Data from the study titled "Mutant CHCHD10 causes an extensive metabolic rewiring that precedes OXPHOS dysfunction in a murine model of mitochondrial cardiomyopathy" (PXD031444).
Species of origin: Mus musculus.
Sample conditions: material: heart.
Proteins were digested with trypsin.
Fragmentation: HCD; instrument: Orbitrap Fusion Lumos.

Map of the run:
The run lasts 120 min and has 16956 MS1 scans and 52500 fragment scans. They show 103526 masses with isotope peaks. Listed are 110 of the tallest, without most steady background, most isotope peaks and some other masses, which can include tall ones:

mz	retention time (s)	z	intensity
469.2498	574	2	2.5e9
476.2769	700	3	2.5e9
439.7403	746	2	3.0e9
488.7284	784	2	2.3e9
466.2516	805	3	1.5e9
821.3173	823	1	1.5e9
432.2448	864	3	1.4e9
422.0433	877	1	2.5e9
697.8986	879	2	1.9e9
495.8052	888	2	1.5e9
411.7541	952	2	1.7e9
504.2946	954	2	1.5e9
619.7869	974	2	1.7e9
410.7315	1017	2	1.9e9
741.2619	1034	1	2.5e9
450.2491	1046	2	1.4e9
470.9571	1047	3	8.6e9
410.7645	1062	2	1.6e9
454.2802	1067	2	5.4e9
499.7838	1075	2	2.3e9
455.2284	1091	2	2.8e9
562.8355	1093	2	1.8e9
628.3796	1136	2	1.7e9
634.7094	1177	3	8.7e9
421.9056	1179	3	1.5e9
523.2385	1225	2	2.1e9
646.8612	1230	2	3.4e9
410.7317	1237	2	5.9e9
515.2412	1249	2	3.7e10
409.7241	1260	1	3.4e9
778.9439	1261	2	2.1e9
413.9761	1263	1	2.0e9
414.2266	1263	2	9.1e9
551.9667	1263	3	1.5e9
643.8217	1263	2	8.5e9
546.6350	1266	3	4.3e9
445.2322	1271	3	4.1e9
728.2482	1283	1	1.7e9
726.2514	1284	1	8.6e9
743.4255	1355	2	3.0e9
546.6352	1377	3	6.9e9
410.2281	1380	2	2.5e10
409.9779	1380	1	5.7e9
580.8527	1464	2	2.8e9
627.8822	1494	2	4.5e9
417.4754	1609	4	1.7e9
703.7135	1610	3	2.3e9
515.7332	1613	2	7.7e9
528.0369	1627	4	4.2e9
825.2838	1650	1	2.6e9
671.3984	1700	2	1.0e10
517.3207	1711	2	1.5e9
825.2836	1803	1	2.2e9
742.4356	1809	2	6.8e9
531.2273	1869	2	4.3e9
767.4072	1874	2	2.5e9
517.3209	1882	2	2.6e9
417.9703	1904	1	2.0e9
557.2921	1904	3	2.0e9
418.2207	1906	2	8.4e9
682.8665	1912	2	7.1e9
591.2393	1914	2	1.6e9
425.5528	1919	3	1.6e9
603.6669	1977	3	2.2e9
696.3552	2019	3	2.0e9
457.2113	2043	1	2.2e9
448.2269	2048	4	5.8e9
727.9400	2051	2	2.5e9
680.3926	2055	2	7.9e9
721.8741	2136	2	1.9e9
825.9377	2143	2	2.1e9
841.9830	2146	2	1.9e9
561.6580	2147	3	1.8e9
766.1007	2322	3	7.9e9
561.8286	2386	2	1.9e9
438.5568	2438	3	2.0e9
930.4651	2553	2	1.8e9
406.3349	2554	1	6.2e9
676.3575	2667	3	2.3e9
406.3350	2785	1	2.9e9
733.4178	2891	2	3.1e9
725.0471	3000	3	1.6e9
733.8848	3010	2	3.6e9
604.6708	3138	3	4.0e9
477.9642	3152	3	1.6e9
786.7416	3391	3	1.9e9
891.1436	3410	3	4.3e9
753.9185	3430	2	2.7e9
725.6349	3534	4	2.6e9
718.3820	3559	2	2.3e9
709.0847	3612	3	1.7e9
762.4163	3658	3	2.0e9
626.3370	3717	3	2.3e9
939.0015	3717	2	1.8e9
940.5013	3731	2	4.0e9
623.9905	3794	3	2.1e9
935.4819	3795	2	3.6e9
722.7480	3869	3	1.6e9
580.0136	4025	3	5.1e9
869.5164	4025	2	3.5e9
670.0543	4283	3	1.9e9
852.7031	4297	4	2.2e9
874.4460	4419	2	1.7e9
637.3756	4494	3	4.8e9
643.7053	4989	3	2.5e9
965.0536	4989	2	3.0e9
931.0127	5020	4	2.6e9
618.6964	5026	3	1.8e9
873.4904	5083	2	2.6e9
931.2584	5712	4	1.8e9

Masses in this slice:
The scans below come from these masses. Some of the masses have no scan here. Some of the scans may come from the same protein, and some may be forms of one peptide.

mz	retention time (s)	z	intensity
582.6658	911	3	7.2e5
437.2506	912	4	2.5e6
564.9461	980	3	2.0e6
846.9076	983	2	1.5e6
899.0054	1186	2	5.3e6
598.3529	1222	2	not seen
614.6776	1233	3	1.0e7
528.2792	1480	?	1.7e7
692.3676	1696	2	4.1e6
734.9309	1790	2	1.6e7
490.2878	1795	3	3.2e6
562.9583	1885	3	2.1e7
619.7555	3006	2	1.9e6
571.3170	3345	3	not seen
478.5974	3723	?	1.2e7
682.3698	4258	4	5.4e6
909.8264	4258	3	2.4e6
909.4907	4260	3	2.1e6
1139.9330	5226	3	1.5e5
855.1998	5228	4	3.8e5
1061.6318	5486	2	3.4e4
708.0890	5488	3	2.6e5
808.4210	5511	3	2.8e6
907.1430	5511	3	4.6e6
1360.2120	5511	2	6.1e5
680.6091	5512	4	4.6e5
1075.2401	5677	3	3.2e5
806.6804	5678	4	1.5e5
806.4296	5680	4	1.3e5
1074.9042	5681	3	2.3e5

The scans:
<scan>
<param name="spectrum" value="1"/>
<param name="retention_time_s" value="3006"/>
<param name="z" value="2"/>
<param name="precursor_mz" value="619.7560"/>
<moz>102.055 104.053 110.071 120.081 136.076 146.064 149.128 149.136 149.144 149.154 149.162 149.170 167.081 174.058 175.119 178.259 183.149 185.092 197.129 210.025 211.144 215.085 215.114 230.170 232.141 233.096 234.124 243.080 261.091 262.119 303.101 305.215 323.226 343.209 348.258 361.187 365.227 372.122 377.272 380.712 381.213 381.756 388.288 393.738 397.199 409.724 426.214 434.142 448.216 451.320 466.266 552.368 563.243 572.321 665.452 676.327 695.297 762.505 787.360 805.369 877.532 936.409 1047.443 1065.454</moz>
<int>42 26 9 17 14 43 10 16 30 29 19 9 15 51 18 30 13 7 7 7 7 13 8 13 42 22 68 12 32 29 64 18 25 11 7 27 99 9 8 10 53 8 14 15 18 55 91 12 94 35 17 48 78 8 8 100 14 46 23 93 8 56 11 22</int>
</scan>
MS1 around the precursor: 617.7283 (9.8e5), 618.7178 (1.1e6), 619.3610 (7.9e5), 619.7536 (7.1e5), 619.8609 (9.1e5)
Best candidate: (ac)-MEMELDSEGR, probability 0.99
Source protein: Nicotinate phosphoribosyltransferase (Naprt, Q8CC86)
Peaks accounted for: 175.119 is y1; 232.141 is y2; 361.187 is y3; 448.216 is y4; 563.243 is y5; 676.327 is y6; 805.369 is y7; 936.409 is y8; 1065.454 is y9; 174.058 is b1; 303.101 is b2; 434.142 is b3; 215.114 is y2-NH3; 787.360 is y7-H2O; 1047.443 is y9-H2O; 146.064 is a1; 233.096 is int EM-CO; 243.080 is int EM-H2O; 261.091 is int EM; 102.055 is imm E; 104.053 is imm M

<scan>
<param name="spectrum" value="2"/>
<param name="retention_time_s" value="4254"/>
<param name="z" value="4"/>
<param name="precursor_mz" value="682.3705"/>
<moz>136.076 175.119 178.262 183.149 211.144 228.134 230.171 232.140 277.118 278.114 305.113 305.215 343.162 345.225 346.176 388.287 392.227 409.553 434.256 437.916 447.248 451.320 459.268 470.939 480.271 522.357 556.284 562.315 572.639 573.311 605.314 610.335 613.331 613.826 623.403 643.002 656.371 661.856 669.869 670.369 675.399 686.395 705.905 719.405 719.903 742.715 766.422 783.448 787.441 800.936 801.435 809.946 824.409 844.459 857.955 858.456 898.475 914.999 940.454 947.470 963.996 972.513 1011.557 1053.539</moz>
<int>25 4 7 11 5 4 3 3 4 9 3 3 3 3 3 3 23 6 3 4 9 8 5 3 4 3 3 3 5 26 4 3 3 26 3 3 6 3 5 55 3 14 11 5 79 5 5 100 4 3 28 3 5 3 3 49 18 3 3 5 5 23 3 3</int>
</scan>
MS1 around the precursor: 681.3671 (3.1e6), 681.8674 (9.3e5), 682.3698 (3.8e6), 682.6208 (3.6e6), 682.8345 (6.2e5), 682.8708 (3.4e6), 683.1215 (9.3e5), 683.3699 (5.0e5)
Best candidate: (tmtpro)-EGAIHREELVYNLDPLNNLGR, probability 0.99
Source protein: Complement C4-B (C4b, P01029)
Peaks accounted for: 175.119 is y1; 232.140 is y2; 345.225 is y3; 459.268 is y4; 573.311 is y5; 686.395 is y6; 783.448 is y7; 392.227 is y7++; 898.475 is y8; 1011.557 is y9; 434.256 is b1; 562.315 is b3; 675.399 is b4; 613.826 is b8++; 409.553 is b8+++; 670.369 is b9++; 447.248 is b9+++; 719.903 is b10++; 480.271 is b10+++; 801.435 is b11++; 858.456 is b12++; 572.639 is b12+++; 914.999 is b13++; 610.335 is b13+++; 972.513 is b14++; 556.284 is y5-NH3; 766.422 is y7-NH3; 605.314 is b8-NH3++; 661.856 is b9-NH3++; 963.996 is b14-NH3++; 183.149 is int PL-CO; 211.144 is int PL; 228.134 is int NL; 278.114 is int YN; 343.162 is int NLD; 136.076 is imm Y; 305.215 is intact tag

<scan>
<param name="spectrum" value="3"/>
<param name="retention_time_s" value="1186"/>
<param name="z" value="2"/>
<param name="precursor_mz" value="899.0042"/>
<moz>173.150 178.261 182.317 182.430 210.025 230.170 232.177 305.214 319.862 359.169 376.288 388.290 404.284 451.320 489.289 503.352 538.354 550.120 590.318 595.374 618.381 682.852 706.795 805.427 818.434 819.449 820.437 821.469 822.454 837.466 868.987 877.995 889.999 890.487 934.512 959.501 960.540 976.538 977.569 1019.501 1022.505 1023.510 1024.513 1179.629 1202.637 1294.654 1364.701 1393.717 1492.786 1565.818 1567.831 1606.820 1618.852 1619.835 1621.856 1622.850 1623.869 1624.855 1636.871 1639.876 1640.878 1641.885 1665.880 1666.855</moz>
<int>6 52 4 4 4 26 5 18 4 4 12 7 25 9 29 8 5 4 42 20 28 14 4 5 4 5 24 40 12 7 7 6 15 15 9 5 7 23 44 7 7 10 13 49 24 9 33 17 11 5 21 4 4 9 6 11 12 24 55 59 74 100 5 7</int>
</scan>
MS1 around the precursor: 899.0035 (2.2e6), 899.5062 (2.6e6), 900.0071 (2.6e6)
Best candidate: (tmtpro)-VVDSDRPEGSK(tmtpro), probability 0.99
Source protein: Cadherin-13 (Cdh13, Q9WTR5)
Peaks accounted for: 451.320 is y1; 538.354 is y2; 595.374 is y3; 821.469 is y5; 977.569 is y6; 489.289 is y6++; 1179.629 is y8; 590.318 is y8++; 1294.654 is y9; 1393.717 is y10; 404.284 is b1; 503.352 is b2; 618.381 is b3; 820.437 is b5; 976.538 is b6; 1202.637 is b8; 960.540 is y6-NH3; 376.288 is a1; 889.999 is prec-H2O++; 890.487 is prec-NH3++; 359.169 is int SDR; 305.214 is intact tag

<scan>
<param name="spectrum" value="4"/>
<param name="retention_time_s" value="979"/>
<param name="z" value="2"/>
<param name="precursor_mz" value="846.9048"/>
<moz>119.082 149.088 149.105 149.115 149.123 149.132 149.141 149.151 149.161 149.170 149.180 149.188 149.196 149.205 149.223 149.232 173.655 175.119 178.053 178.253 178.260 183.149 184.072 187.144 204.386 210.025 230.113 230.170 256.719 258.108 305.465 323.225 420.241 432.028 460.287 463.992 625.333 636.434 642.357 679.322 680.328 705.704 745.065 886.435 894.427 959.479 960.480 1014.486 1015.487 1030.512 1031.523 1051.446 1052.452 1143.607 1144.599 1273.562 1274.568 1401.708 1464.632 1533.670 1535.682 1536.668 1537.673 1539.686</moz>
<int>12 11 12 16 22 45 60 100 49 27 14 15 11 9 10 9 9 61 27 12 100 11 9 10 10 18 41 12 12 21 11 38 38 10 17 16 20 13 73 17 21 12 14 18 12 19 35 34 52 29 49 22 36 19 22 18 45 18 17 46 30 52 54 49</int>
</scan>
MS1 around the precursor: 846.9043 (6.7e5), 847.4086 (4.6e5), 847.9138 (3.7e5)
Best candidate: (tmtpro)-DSGDENEPIQER, probability 0.60
Source protein: Palladin (Palld, Q9ET54), if the peptide is right
Peaks accounted for: 175.119 is y1; 642.357 is y5; 1014.486 is y8; 1273.562 is y11; 420.241 is b1; 679.322 is b4; 1051.446 is b7; 625.333 is y5-NH3

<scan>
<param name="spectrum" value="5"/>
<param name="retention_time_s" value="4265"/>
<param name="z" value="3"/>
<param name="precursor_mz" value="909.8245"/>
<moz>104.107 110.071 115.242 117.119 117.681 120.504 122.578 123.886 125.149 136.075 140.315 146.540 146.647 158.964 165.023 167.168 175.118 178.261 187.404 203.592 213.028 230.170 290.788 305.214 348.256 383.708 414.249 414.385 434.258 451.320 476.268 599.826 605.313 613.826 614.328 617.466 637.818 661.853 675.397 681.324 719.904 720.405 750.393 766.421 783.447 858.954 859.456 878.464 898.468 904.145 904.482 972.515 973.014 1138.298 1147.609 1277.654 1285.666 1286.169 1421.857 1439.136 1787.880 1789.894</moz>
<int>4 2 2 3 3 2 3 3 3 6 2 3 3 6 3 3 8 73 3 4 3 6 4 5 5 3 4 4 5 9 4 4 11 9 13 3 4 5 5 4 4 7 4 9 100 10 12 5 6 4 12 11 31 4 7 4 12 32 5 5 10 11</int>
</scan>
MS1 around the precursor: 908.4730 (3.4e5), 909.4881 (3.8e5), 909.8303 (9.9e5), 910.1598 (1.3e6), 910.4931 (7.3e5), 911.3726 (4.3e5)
Best candidate: (tmtpro)-EGAIHREELVYNLDPLNNLGR selected as M+1, probability 0.65 or (tmtpro)-EGAIHREELVYN(deam)LDPLNNLGR, probability 0.20
Source protein: Complement C4-B (C4b, P01029)
Peaks accounted for (best match): 175.118 is y1; 783.447 is y7; 898.468 is y8; 434.258 is b1; 675.397 is b4; 613.826 is b8++; 719.904 is b10++; 972.515 is b14++; 766.421 is y7-NH3; 383.708 is y7-NH3++; 476.268 is b6-NH3++; 605.313 is b8-NH3++; 661.853 is b9-NH3++; 110.071 is imm H; 136.075 is imm Y; 305.214 is intact tag; 614.328 is b8++ M+1; 720.405 is b10++ M+1; 973.014 is b14++ M+1

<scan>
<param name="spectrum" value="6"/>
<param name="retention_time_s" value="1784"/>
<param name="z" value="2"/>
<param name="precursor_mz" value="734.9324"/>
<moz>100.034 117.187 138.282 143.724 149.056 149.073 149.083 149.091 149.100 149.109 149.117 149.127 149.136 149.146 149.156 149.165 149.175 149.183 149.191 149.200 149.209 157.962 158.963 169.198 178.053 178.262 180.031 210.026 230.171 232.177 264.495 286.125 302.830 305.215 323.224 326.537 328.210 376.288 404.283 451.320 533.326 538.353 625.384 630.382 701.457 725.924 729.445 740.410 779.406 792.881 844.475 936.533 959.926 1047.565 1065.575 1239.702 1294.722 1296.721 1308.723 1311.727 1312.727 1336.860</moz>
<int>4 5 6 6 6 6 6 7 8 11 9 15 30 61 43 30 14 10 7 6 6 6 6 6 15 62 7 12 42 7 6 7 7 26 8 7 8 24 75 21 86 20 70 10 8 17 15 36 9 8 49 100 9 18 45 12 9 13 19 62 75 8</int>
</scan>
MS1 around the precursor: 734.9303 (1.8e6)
Best candidate: (tmtpro)-VEPVDSSK(tmtpro), probability 0.99
Source protein: Complement C4-B (C4b, P01029) (or a close relative)
Peaks accounted for: 451.320 is y1; 538.353 is y2; 625.384 is y3; 740.410 is y4; 936.533 is y6; 1065.575 is y7; 404.283 is b1; 533.326 is b2; 630.382 is b3; 729.445 is b4; 844.475 is b5; 1047.565 is y7-H2O; 376.288 is a1; 701.457 is a4; 725.924 is prec-H2O++; 305.215 is intact tag

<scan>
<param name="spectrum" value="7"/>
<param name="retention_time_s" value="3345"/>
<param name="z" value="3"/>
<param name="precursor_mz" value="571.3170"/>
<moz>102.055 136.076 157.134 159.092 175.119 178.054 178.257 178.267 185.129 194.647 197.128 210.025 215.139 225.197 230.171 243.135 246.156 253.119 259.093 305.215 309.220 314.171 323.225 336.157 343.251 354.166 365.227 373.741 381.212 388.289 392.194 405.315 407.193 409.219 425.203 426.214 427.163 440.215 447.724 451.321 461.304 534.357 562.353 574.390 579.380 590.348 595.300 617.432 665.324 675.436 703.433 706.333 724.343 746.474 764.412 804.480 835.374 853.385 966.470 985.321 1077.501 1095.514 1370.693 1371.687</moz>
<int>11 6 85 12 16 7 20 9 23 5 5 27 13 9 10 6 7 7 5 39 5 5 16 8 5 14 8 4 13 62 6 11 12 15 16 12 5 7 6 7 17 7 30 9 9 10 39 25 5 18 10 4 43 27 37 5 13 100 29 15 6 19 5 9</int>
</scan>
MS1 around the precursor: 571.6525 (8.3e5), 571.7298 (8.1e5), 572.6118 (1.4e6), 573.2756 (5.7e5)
Best candidate: AIK(tmtpro)ELEEWYAR, probability 0.99
Source protein: Clathrin light chain A (Clta, O08585)
Peaks accounted for: 175.119 is y1; 246.156 is y2; 409.219 is y3; 595.300 is y4; 724.343 is y5; 853.385 is y6; 966.470 is y7; 1095.514 is y8; 764.412 is y9++; 185.129 is b2; 617.432 is b3; 309.220 is b3++; 746.474 is b4; 373.741 is b4++; 392.194 is y3-NH3; 706.333 is y5-H2O; 835.374 is y6-H2O; 1077.501 is y8-H2O; 365.227 is b4-NH3++; 157.134 is a2; 215.139 is int EL-CO; 243.135 is int EL; 259.093 is int EE; 534.357 is int K(tmtpro)E-CO; 562.353 is int K(tmtpro)E; 675.436 is int IK(tmtpro)E; 804.480 is int K(tmtpro)ELE; 102.055 is imm E; 136.076 is imm Y; 159.092 is imm W; 305.215 is intact tag

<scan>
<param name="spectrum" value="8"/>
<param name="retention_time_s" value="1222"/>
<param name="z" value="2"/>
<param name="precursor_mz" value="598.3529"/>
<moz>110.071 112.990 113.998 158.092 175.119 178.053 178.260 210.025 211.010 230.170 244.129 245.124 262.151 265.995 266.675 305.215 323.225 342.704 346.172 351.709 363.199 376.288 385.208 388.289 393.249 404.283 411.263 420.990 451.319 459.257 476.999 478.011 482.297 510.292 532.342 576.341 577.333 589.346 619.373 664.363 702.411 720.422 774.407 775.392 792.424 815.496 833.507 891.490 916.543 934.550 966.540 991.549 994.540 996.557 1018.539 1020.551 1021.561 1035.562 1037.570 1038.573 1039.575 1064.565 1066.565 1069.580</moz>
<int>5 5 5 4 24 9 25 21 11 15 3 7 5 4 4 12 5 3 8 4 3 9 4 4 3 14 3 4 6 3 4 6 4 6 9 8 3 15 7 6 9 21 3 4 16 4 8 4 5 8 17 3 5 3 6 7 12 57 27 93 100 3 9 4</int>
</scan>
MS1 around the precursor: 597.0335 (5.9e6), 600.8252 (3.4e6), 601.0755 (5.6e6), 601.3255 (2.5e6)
Best candidate: (tmtpro)-VQSTITSR, probability 0.99
Source protein: Inter-alpha-trypsin inhibitor heavy chain H2 (Itih2, Q61703)
Peaks accounted for: 175.119 is y1; 262.151 is y2; 363.199 is y3; 577.333 is y5; 664.363 is y6; 792.424 is y7; 404.283 is b1; 532.342 is b2; 619.373 is b3; 720.422 is b4; 833.507 is b5; 934.550 is b6; 158.092 is y1-NH3; 245.124 is y2-NH3; 346.172 is y3-NH3; 459.257 is y4-NH3; 774.407 is y7-H2O; 775.392 is y7-NH3; 702.411 is b4-H2O; 815.496 is b5-H2O; 916.543 is b6-H2O; 376.288 is a1; 589.346 is prec-H2O++; 305.215 is intact tag

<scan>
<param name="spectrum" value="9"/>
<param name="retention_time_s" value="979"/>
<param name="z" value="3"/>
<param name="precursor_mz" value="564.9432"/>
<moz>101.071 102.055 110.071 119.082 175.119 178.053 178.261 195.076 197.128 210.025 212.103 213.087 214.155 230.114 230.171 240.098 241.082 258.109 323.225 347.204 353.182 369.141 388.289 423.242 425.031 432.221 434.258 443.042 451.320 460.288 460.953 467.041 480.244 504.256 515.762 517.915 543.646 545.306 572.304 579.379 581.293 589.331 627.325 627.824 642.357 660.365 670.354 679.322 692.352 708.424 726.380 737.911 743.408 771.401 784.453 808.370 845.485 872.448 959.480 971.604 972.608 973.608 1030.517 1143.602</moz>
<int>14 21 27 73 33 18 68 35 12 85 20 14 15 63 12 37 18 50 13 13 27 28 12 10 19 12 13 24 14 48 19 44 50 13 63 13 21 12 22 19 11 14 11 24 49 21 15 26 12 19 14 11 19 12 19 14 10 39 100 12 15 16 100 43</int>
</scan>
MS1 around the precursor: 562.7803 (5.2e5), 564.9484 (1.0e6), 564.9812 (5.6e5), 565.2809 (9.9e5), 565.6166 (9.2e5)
Best candidate: (tmtpro)-DSGDENEPIQER, probability 0.80
Source protein: Palladin (Palld, Q9ET54), if the peptide is right
Peaks accounted for: 175.119 is y1; 432.221 is y3; 545.306 is y4; 642.357 is y5; 771.401 is y6; 679.322 is b4; 808.370 is b5; 101.071 is imm Q; 102.055 is imm E

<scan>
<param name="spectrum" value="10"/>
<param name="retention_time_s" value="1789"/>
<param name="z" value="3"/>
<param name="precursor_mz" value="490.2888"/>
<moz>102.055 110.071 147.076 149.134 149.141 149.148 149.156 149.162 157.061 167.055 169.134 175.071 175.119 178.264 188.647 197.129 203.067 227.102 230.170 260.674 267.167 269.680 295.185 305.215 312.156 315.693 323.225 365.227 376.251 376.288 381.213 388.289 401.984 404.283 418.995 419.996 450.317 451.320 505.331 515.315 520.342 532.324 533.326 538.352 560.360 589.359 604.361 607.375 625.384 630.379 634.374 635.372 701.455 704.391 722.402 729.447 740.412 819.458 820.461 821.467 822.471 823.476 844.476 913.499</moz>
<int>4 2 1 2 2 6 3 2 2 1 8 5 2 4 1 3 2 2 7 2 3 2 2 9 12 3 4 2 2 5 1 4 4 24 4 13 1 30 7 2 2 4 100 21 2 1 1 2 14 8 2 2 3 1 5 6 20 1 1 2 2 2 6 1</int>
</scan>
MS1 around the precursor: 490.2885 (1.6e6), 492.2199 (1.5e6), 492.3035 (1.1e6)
Same neutral mass as scan 6, in a different charge state and at about the same time. Recurring here: scan 6's b2, b3, b4, b5, y1, y2, y3 and y4.
Best candidate: (tmtpro)-VEPVDSSK(tmtpro), probability 0.99
Source protein: Complement C4-B (C4b, P01029) (or a close relative)
Peaks accounted for: 451.320 is y1; 538.352 is y2; 269.680 is y2++; 625.384 is y3; 740.412 is y4; 404.283 is b1; 533.326 is b2; 630.379 is b3; 729.447 is b4; 844.476 is b5; 520.342 is y2-H2O; 260.674 is y2-H2O++; 607.375 is y3-H2O; 722.402 is y4-H2O; 821.467 is y5-H2O; 515.315 is b2-H2O; 913.499 is b6-H2O; 376.288 is a1; 505.331 is a2; 701.455 is a4; 147.076 is int SS-CO; 157.061 is int SS-H2O; 169.134 is int PV-CO; 175.071 is int SS; 197.129 is int PV; 203.067 is int DS; 227.102 is int EP; 312.156 is int PVD; 102.055 is imm E; 305.215 is intact tag

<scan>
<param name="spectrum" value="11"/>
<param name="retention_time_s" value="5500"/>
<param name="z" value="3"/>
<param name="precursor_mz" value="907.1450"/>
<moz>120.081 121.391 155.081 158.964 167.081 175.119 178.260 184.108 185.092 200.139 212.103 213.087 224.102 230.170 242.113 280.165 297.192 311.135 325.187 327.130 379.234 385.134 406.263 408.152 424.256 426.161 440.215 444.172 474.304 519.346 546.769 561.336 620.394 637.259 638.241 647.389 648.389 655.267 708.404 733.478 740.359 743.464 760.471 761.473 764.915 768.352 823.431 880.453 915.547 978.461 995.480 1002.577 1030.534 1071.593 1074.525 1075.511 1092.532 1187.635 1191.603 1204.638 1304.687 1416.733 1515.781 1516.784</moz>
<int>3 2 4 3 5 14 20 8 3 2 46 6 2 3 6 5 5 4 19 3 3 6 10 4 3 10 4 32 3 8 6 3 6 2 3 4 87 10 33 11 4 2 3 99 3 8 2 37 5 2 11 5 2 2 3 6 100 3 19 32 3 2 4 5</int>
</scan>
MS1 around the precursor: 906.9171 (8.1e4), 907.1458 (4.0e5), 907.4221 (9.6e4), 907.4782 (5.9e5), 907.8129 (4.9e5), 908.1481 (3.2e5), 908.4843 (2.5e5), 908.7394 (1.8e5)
Best candidate: (tmtpro)-TLEIPGSSDPNIVPDGDFSSLVR, probability 0.99
Source protein: Complement C4-B (C4b, P01029)
Peaks accounted for: 175.119 is y1; 474.304 is y4; 561.336 is y5; 708.404 is y6; 823.431 is y7; 880.453 is y8; 995.480 is y9; 1092.532 is y10; 546.769 is y10++; 1191.603 is y11; 1304.687 is y12; 1515.781 is y14; 406.263 is b1; 519.346 is b2; 648.389 is b3; 761.473 is b4; 915.547 is b6; 1002.577 is b7; 1204.638 is b9; 978.461 is y9-NH3; 1074.525 is y10-H2O; 1075.511 is y10-NH3; 743.464 is b4-H2O; 1071.593 is b8-H2O; 620.394 is a3; 733.478 is a4; 155.081 is int PG; 184.108 is int PN-CO; 185.092 is int DP-CO; 212.103 is int PN; 213.087 is int DP; 224.102 is int PGS-H2O; 242.113 is int PGS; 325.187 is int PNI; 327.130 is int DPN; 385.134 is int PDGD; 424.256 is int PNIV; 440.215 is int DPNI; 444.172 is int PGSSD; 120.081 is imm F; 1516.784 is y14 M+1

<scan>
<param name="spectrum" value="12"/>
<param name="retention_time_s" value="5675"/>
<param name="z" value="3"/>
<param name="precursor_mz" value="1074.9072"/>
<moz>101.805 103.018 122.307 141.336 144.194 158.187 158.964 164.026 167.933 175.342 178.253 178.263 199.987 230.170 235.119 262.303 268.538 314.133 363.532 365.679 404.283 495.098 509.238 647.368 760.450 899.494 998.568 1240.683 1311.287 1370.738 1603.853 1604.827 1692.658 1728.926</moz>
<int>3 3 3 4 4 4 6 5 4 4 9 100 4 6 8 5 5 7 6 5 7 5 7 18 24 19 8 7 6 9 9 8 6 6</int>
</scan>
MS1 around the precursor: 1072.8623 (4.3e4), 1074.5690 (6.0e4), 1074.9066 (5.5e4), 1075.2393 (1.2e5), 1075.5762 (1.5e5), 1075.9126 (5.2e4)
Best candidate: (tmtpro)-VQDLPTDVQTAFPHELEVPVLSEAQR, probability 0.90
Source protein: Peroxisomal ATPase PEX6 (Pex6, Q99LC9)
Peaks accounted for: 899.494 is y8; 998.568 is y9; 1240.683 is y11; 1603.853 is y14; 404.283 is b1; 647.368 is b3; 760.450 is b4; 314.133 is int PTD; 509.238 is int HELE

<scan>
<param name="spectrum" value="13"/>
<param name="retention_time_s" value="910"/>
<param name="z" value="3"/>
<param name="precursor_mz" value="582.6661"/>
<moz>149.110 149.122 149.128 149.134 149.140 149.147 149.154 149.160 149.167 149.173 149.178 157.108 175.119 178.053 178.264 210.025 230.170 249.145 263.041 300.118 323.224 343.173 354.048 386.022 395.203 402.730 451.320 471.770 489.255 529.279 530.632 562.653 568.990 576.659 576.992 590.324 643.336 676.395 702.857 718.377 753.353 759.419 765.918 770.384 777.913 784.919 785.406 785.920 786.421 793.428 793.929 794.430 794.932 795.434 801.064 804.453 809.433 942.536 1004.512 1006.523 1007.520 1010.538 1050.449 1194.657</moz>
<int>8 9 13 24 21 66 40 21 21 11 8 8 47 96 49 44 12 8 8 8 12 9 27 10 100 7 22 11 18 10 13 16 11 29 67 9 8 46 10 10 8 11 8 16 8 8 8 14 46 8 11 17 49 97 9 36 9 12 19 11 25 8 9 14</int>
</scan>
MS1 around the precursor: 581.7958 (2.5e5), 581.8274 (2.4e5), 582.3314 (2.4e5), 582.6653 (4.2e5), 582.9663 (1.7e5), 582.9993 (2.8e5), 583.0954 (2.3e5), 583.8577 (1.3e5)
Best candidate: (tmtpro)-RVEDK(tmtpro)DGYR, probability 0.95
Source protein: Complement C4-B (C4b, P01029) (or a close relative)
Peaks accounted for: 175.119 is y1; 395.203 is y3; 942.536 is y5; 471.770 is y5++; 529.279 is y6++; 643.336 is y8++; 804.453 is b4; 402.730 is b4++; 676.395 is b6++; 157.108 is y1-H2O; 576.659 is prec-H2O+++; 576.992 is prec-NH3+++

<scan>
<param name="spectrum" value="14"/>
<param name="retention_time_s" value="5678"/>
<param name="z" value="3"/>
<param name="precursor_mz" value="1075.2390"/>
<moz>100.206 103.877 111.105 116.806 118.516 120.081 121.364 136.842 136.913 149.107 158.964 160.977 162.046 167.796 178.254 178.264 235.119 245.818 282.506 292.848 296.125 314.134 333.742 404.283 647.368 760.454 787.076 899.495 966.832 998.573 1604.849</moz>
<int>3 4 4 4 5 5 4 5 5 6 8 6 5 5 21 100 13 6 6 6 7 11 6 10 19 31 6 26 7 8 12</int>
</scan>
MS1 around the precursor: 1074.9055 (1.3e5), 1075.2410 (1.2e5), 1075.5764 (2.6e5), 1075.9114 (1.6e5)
Best candidate: (tmtpro)-VQDLPTDVQTAFPHELEVPVLSEAQR selected as M+1, probability 0.60
Source protein: Peroxisomal ATPase PEX6 (Pex6, Q99LC9), if the peptide is right
Peaks accounted for: 899.495 is y8; 404.283 is b1; 647.368 is b3; 760.454 is b4; 296.125 is int PTD-H2O; 314.134 is int PTD; 120.081 is imm F

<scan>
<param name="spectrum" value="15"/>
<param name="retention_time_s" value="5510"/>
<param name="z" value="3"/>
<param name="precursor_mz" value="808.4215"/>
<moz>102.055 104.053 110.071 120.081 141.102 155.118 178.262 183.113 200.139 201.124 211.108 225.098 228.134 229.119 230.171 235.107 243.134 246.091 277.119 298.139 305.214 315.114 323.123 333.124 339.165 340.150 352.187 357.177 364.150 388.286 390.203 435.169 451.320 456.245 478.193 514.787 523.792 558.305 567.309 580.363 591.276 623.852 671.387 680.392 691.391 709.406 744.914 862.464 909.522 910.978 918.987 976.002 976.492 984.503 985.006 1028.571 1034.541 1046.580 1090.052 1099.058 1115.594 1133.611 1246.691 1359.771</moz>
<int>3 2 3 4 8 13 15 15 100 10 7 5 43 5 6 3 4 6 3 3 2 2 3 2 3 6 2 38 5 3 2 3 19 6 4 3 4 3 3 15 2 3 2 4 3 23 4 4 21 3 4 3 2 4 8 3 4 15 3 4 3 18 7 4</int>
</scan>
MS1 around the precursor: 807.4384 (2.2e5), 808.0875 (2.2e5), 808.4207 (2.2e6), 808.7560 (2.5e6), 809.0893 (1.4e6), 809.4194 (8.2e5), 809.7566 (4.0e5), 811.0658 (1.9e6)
Best candidate: NIEVMNSFELLSHTVEEK(tmtpro), probability 0.99
Source protein: COP9 signalosome complex subunit 6 (Cops6, O88545)
Peaks accounted for: 451.320 is y1; 580.363 is y2; 709.406 is y3; 909.522 is y5; 1046.580 is y6; 523.792 is y6++; 1133.611 is y7; 567.309 is y7++; 1246.691 is y8; 623.852 is y8++; 1359.771 is y9; 680.392 is y9++; 744.914 is y10++; 918.987 is y13++; 984.503 is y14++; 228.134 is b2; 357.177 is b3; 456.245 is b4; 691.391 is y3-H2O; 1028.571 is y6-H2O; 514.787 is y6-H2O++; 1115.594 is y7-H2O; 558.305 is y7-H2O++; 671.387 is y9-H2O++; 976.002 is y14-NH3++; 1090.052 is y16-NH3++; 211.108 is b2-NH3; 339.165 is b3-H2O; 340.150 is b3-NH3; 200.139 is a2; 183.113 is int LS-H2O; 201.124 is int LS; 225.098 is int SH; 229.119 is int EV; 235.107 is int SF; 243.134 is int IE; 246.091 is int MN; 277.119 is int FE; 315.114 is int MNS-H2O; 333.124 is int MNS; 364.150 is int SFE; 390.203 is int FEL; 478.193 is int NSFE; 102.055 is imm E; 104.053 is imm M; 110.071 is imm H; 120.081 is imm F; 305.214 is intact tag; 985.006 is y14++ M+1

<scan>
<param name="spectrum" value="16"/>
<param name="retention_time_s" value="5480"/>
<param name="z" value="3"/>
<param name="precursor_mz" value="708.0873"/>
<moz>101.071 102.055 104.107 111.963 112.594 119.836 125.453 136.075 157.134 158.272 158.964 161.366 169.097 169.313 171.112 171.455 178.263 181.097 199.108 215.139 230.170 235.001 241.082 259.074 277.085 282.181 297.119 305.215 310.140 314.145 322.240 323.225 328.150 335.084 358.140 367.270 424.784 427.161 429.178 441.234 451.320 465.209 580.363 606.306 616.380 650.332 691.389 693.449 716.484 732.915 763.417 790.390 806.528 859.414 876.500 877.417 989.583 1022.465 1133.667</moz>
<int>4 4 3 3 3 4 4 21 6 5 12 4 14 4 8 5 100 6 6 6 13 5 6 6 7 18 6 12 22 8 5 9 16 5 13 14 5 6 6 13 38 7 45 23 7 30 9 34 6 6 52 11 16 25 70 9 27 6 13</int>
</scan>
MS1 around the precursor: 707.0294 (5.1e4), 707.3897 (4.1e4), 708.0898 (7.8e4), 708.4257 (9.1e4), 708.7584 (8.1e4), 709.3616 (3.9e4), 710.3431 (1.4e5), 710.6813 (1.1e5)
Best candidate: (tmtpro)-SEEILIPTEIIEK(tmtpro), probability 0.99
Source protein: C3H1-type domain-containing protein (Zc3h7a, Q3UBH9)
Peaks accounted for: 451.320 is y1; 580.363 is y2; 693.449 is y3; 806.528 is y4; 1133.667 is y7; 650.332 is b3; 763.417 is b4; 876.500 is b5; 989.583 is b6; 310.140 is int PTE-H2O; 328.150 is int PTE; 441.234 is int IPTE; 102.055 is imm E; 305.215 is intact tag

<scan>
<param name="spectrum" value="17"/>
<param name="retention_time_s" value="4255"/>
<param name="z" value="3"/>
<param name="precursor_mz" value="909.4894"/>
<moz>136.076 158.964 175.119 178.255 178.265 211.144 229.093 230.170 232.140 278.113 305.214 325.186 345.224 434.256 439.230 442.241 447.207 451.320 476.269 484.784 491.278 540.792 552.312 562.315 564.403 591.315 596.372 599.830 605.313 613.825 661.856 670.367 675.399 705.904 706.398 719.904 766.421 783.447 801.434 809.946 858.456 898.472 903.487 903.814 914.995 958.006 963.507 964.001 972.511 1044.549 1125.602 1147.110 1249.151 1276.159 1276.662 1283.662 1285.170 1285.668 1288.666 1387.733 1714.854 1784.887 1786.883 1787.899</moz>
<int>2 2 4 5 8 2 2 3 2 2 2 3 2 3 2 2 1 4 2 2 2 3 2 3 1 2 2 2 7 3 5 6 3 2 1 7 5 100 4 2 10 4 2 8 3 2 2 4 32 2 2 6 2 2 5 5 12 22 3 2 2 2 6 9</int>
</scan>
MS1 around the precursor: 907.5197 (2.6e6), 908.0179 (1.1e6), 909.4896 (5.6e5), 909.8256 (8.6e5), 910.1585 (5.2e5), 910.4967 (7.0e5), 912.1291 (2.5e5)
Same neutral mass as scan 2, in a different charge state and at about the same time. Recurring here: scan 2's b12++, b13++, b14++, y1, y2, y3, y7 and y8.
Best candidate: (tmtpro)-EGAIHREELVYNLDPLNNLGR, probability 0.99
Source protein: Complement C4-B (C4b, P01029)
Peaks accounted for: 175.119 is y1; 232.140 is y2; 345.224 is y3; 783.447 is y7; 898.472 is y8; 1125.602 is y10; 1288.666 is y11; 1387.733 is y12; 958.006 is y16++; 1147.110 is y20++; 434.256 is b1; 491.278 is b2; 562.315 is b3; 675.399 is b4; 484.784 is b6++; 613.825 is b8++; 670.367 is b9++; 719.904 is b10++; 801.434 is b11++; 858.456 is b12++; 914.995 is b13++; 972.511 is b14++; 442.241 is y4-NH3; 766.421 is y7-NH3; 476.269 is b6-NH3++; 540.792 is b7-NH3++; 605.313 is b8-NH3++; 661.856 is b9-NH3++; 963.507 is b14-H2O++; 964.001 is b14-NH3++; 903.487 is prec-H2O+++; 903.814 is prec-NH3+++; 211.144 is int PL; 229.093 is int NN; 278.113 is int YN; 325.186 is int PLN; 439.230 is int PLNN; 552.312 is int PLNNL; 136.076 is imm Y; 305.214 is intact tag

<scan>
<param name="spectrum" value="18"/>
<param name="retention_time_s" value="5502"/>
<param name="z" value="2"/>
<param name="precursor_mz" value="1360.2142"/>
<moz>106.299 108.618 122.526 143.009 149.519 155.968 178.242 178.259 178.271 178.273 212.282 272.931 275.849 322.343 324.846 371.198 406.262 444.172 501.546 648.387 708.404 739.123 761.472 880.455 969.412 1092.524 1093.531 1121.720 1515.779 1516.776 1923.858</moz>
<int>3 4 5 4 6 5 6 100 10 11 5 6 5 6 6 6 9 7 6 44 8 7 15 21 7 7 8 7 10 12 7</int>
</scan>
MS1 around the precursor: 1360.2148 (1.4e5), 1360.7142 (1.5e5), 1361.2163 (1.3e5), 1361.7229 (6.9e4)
The same neutral mass as scan 11, in a different charge state and at about the same time. The peaks in common include scan 11's b1, b3, b4, y6, y8, y10 and y14.
Best candidate: (tmtpro)-TLEIPGSSDPNIVPDGDFSSLVR, probability 0.90
Source protein: Complement C4-B (C4b, P01029)
Peaks accounted for: 708.404 is y6; 880.455 is y8; 1092.524 is y10; 1515.779 is y14; 406.262 is b1; 648.387 is b3; 761.472 is b4; 444.172 is int PGSSD; 1093.531 is y10 M+1; 1516.776 is y14 M+1

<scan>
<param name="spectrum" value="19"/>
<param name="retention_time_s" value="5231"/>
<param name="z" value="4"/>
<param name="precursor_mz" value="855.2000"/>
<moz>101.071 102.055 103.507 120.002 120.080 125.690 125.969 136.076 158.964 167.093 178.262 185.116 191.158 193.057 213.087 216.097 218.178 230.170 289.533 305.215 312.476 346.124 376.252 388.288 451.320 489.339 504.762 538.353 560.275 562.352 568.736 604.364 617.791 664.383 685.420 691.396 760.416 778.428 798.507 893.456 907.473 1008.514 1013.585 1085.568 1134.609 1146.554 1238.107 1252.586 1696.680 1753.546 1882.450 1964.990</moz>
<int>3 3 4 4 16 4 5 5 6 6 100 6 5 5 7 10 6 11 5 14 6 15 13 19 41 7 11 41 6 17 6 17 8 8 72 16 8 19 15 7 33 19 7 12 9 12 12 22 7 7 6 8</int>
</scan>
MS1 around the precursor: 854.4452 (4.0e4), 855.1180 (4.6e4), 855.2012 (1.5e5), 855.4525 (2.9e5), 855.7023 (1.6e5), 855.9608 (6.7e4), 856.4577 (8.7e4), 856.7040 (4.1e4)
Best candidate: (tmtpro)-AIDSSETEDFDSEK(tmtpro)EISQIFSK(tmtpro), probability 0.99
Source protein: Palladin (Palld, Q9ET54)
Peaks accounted for: 451.320 is y1; 538.353 is y2; 685.420 is y3; 798.507 is y4; 1013.585 is y6; 376.252 is b1; 489.339 is b2; 604.364 is b3; 691.396 is b4; 778.428 is b5; 907.473 is b6; 1008.514 is b7; 1252.586 is b9; 1146.554 is b15++; 760.416 is b5-H2O; 1238.107 is b17-NH3++; 216.097 is int SQ; 346.124 is int TED; 562.352 is int EK(tmtpro); 101.071 is imm Q; 102.055 is imm E; 120.080 is imm F; 305.215 is intact tag

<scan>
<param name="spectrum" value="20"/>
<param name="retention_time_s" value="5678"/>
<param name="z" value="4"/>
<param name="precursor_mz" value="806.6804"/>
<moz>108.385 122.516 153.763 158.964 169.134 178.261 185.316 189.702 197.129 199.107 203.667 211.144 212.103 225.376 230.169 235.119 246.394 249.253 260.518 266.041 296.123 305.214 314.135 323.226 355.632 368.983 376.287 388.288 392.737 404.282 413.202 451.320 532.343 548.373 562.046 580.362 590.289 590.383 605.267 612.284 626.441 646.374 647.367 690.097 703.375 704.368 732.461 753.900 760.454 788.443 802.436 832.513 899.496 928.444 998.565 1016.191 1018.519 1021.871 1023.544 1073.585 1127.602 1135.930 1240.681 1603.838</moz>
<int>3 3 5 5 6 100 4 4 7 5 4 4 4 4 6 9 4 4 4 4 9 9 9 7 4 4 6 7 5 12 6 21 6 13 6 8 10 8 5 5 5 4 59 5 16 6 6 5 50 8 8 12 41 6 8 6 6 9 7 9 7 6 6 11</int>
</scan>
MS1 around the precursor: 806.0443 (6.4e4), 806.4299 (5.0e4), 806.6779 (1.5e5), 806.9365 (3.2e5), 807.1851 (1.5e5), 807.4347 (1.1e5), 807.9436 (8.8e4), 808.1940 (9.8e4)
Best candidate: (tmtpro)-VQDLPTDVQTAFPHELEVPVLSEAQR selected as M+1, probability 0.95
Source protein: Peroxisomal ATPase PEX6 (Pex6, Q99LC9)
Peaks accounted for: 590.289 is y5; 703.375 is y6; 802.436 is y7; 899.496 is y8; 998.565 is y9; 1127.602 is y10; 1240.681 is y11; 753.900 is y13++; 1603.838 is y14; 404.282 is b1; 532.343 is b2; 647.367 is b3; 760.454 is b4; 1073.585 is b7; 376.287 is a1; 732.461 is a4; 296.123 is int PTD-H2O; 314.135 is int PTD; 413.202 is int PTDV; 305.214 is intact tag

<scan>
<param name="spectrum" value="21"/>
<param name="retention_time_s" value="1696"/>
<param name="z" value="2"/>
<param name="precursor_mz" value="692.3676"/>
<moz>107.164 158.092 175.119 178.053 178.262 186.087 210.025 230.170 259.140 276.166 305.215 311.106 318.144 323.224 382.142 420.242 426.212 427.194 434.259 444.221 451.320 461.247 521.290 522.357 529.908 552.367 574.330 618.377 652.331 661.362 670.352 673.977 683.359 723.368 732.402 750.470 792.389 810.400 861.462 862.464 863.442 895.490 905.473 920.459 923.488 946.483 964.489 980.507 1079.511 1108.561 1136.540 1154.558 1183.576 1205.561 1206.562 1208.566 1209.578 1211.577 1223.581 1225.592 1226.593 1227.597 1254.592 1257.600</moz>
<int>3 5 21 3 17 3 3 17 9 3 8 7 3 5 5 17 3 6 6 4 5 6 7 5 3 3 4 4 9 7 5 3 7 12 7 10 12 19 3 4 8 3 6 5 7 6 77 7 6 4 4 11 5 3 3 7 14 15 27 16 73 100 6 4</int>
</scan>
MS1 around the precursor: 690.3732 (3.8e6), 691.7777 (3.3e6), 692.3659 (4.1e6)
Best candidate: (tmtpro)-DTMASIGQTR, probability 0.99
Source protein: Complement C4-B (C4b, P01029) (or a close relative)
Peaks accounted for: 175.119 is y1; 276.166 is y2; 461.247 is y4; 574.330 is y5; 661.362 is y6; 732.402 is y7; 863.442 is y8; 964.489 is y9; 420.242 is b1; 521.290 is b2; 652.331 is b3; 723.368 is b4; 810.400 is b5; 923.488 is b6; 980.507 is b7; 1108.561 is b8; 158.092 is y1-NH3; 259.140 is y2-NH3; 444.221 is y4-NH3; 946.483 is y9-H2O; 792.389 is b5-H2O; 905.473 is b6-H2O; 895.490 is a6; 683.359 is prec-H2O++; 305.215 is intact tag

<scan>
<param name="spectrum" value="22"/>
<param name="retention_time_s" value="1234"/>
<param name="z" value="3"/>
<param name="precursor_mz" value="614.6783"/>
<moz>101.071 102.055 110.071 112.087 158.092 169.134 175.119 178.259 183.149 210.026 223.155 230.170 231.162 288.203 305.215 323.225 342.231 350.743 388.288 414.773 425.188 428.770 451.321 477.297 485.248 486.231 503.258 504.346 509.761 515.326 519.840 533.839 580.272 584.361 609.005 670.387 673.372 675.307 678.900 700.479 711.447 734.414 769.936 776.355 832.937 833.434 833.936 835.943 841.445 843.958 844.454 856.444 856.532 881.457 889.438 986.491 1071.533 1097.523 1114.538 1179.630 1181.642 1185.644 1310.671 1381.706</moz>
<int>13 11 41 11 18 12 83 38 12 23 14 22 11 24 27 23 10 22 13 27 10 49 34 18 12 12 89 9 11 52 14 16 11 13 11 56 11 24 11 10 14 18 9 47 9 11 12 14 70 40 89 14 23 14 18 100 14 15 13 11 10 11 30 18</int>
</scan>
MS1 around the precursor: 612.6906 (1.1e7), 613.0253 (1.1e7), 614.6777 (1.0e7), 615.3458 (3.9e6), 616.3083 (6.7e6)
Best candidate: (tmtpro)-RAPVQPLTGDQAER, probability 0.99
Source protein: Palladin (Palld, Q9ET54)
Peaks accounted for: 175.119 is y1; 503.258 is y4; 675.307 is y6; 776.355 is y7; 889.438 is y8; 986.491 is y9; 1310.671 is y12; 1381.706 is y13; 231.162 is b1++; 856.532 is b5; 428.770 is b5++; 477.297 is b6++; 533.839 is b7++; 584.361 is b8++; 670.387 is b10++; 734.414 is b11++; 769.936 is b12++; 158.092 is y1-NH3; 485.248 is y4-H2O; 486.231 is y4-NH3; 1097.523 is y10-NH3; 515.326 is b2-NH3; 711.447 is b4-NH3; 609.005 is prec-NH3+++; 101.071 is imm Q; 102.055 is imm E; 112.087 is imm R-NH3; 305.215 is intact tag

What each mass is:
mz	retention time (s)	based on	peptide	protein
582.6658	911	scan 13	(tmtpro)-RVEDK(tmtpro)DGYR	C4b (or a close relative)
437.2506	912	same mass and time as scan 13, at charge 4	(tmtpro)-RVEDK(tmtpro)DGYR	C4b (or a close relative)
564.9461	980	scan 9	(tmtpro)-DSGDENEPIQER (uncertain)	Palld, if the peptide is right
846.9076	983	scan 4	(tmtpro)-DSGDENEPIQER (uncertain)	Palld, if the peptide is right
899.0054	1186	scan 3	(tmtpro)-VVDSDRPEGSK(tmtpro)	Cdh13
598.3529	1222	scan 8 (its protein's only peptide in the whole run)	(tmtpro)-VQSTITSR	Itih2 (rests on one peptide)
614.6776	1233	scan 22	(tmtpro)-RAPVQPLTGDQAER	Palld
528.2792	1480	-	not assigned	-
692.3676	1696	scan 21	(tmtpro)-DTMASIGQTR	C4b (or a close relative)
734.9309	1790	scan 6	(tmtpro)-VEPVDSSK(tmtpro)	C4b (or a close relative)
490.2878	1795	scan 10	(tmtpro)-VEPVDSSK(tmtpro)	C4b (or a close relative)
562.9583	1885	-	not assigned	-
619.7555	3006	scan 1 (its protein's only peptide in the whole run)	(ac)-MEMELDSEGR	Naprt (rests on one peptide)
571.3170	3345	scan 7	AIK(tmtpro)ELEEWYAR	Clta
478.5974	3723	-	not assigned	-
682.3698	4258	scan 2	(tmtpro)-EGAIHREELVYNLDPLNNLGR	C4b
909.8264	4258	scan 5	(tmtpro)-EGAIHREELVYNLDPLNNLGR selected as M+1 (uncertain)	C4b
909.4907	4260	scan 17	(tmtpro)-EGAIHREELVYNLDPLNNLGR	C4b
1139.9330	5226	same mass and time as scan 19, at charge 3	(tmtpro)-AIDSSETEDFDSEK(tmtpro)EISQIFSK(tmtpro)	Palld
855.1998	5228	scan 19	(tmtpro)-AIDSSETEDFDSEK(tmtpro)EISQIFSK(tmtpro)	Palld
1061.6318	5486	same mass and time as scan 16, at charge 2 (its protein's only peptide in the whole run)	(tmtpro)-SEEILIPTEIIEK(tmtpro)	Zc3h7a (rests on one peptide)
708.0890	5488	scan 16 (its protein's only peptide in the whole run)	(tmtpro)-SEEILIPTEIIEK(tmtpro)	Zc3h7a (rests on one peptide)
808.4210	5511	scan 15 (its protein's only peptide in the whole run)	NIEVMNSFELLSHTVEEK(tmtpro)	Cops6 (rests on one peptide)
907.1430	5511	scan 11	(tmtpro)-TLEIPGSSDPNIVPDGDFSSLVR	C4b
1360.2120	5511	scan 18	(tmtpro)-TLEIPGSSDPNIVPDGDFSSLVR	C4b
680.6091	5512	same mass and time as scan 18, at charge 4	(tmtpro)-TLEIPGSSDPNIVPDGDFSSLVR	C4b
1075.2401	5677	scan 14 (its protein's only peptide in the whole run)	(tmtpro)-VQDLPTDVQTAFPHELEVPVLSEAQR selected as M+1 (uncertain)	Pex6, if the peptide is right (rests on one peptide)
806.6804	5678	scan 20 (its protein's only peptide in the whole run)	(tmtpro)-VQDLPTDVQTAFPHELEVPVLSEAQR selected as M+1	Pex6 (rests on one peptide)
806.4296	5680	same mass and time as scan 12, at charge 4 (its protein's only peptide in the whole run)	(tmtpro)-VQDLPTDVQTAFPHELEVPVLSEAQR	Pex6 (rests on one peptide)
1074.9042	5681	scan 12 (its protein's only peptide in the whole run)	(tmtpro)-VQDLPTDVQTAFPHELEVPVLSEAQR	Pex6 (rests on one peptide)

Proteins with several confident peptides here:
- Scans 2, 5, 6, 10, 11, 13, 17, 18 and 21: 5 peptides of Complement C4-B (C4b, P01029). These scans cover residues 784-791, 932-975, 1599-1607 and 1650-1659 of its 1738 residues. 3 of the peptides could also come from a close relative.
- Scans 19 and 22: 2 peptides of Palladin (Palld, Q9ET54). These scans cover residues 49-70 and 100-113 of its 1408 residues. Scans 4 and 9 may belong here too.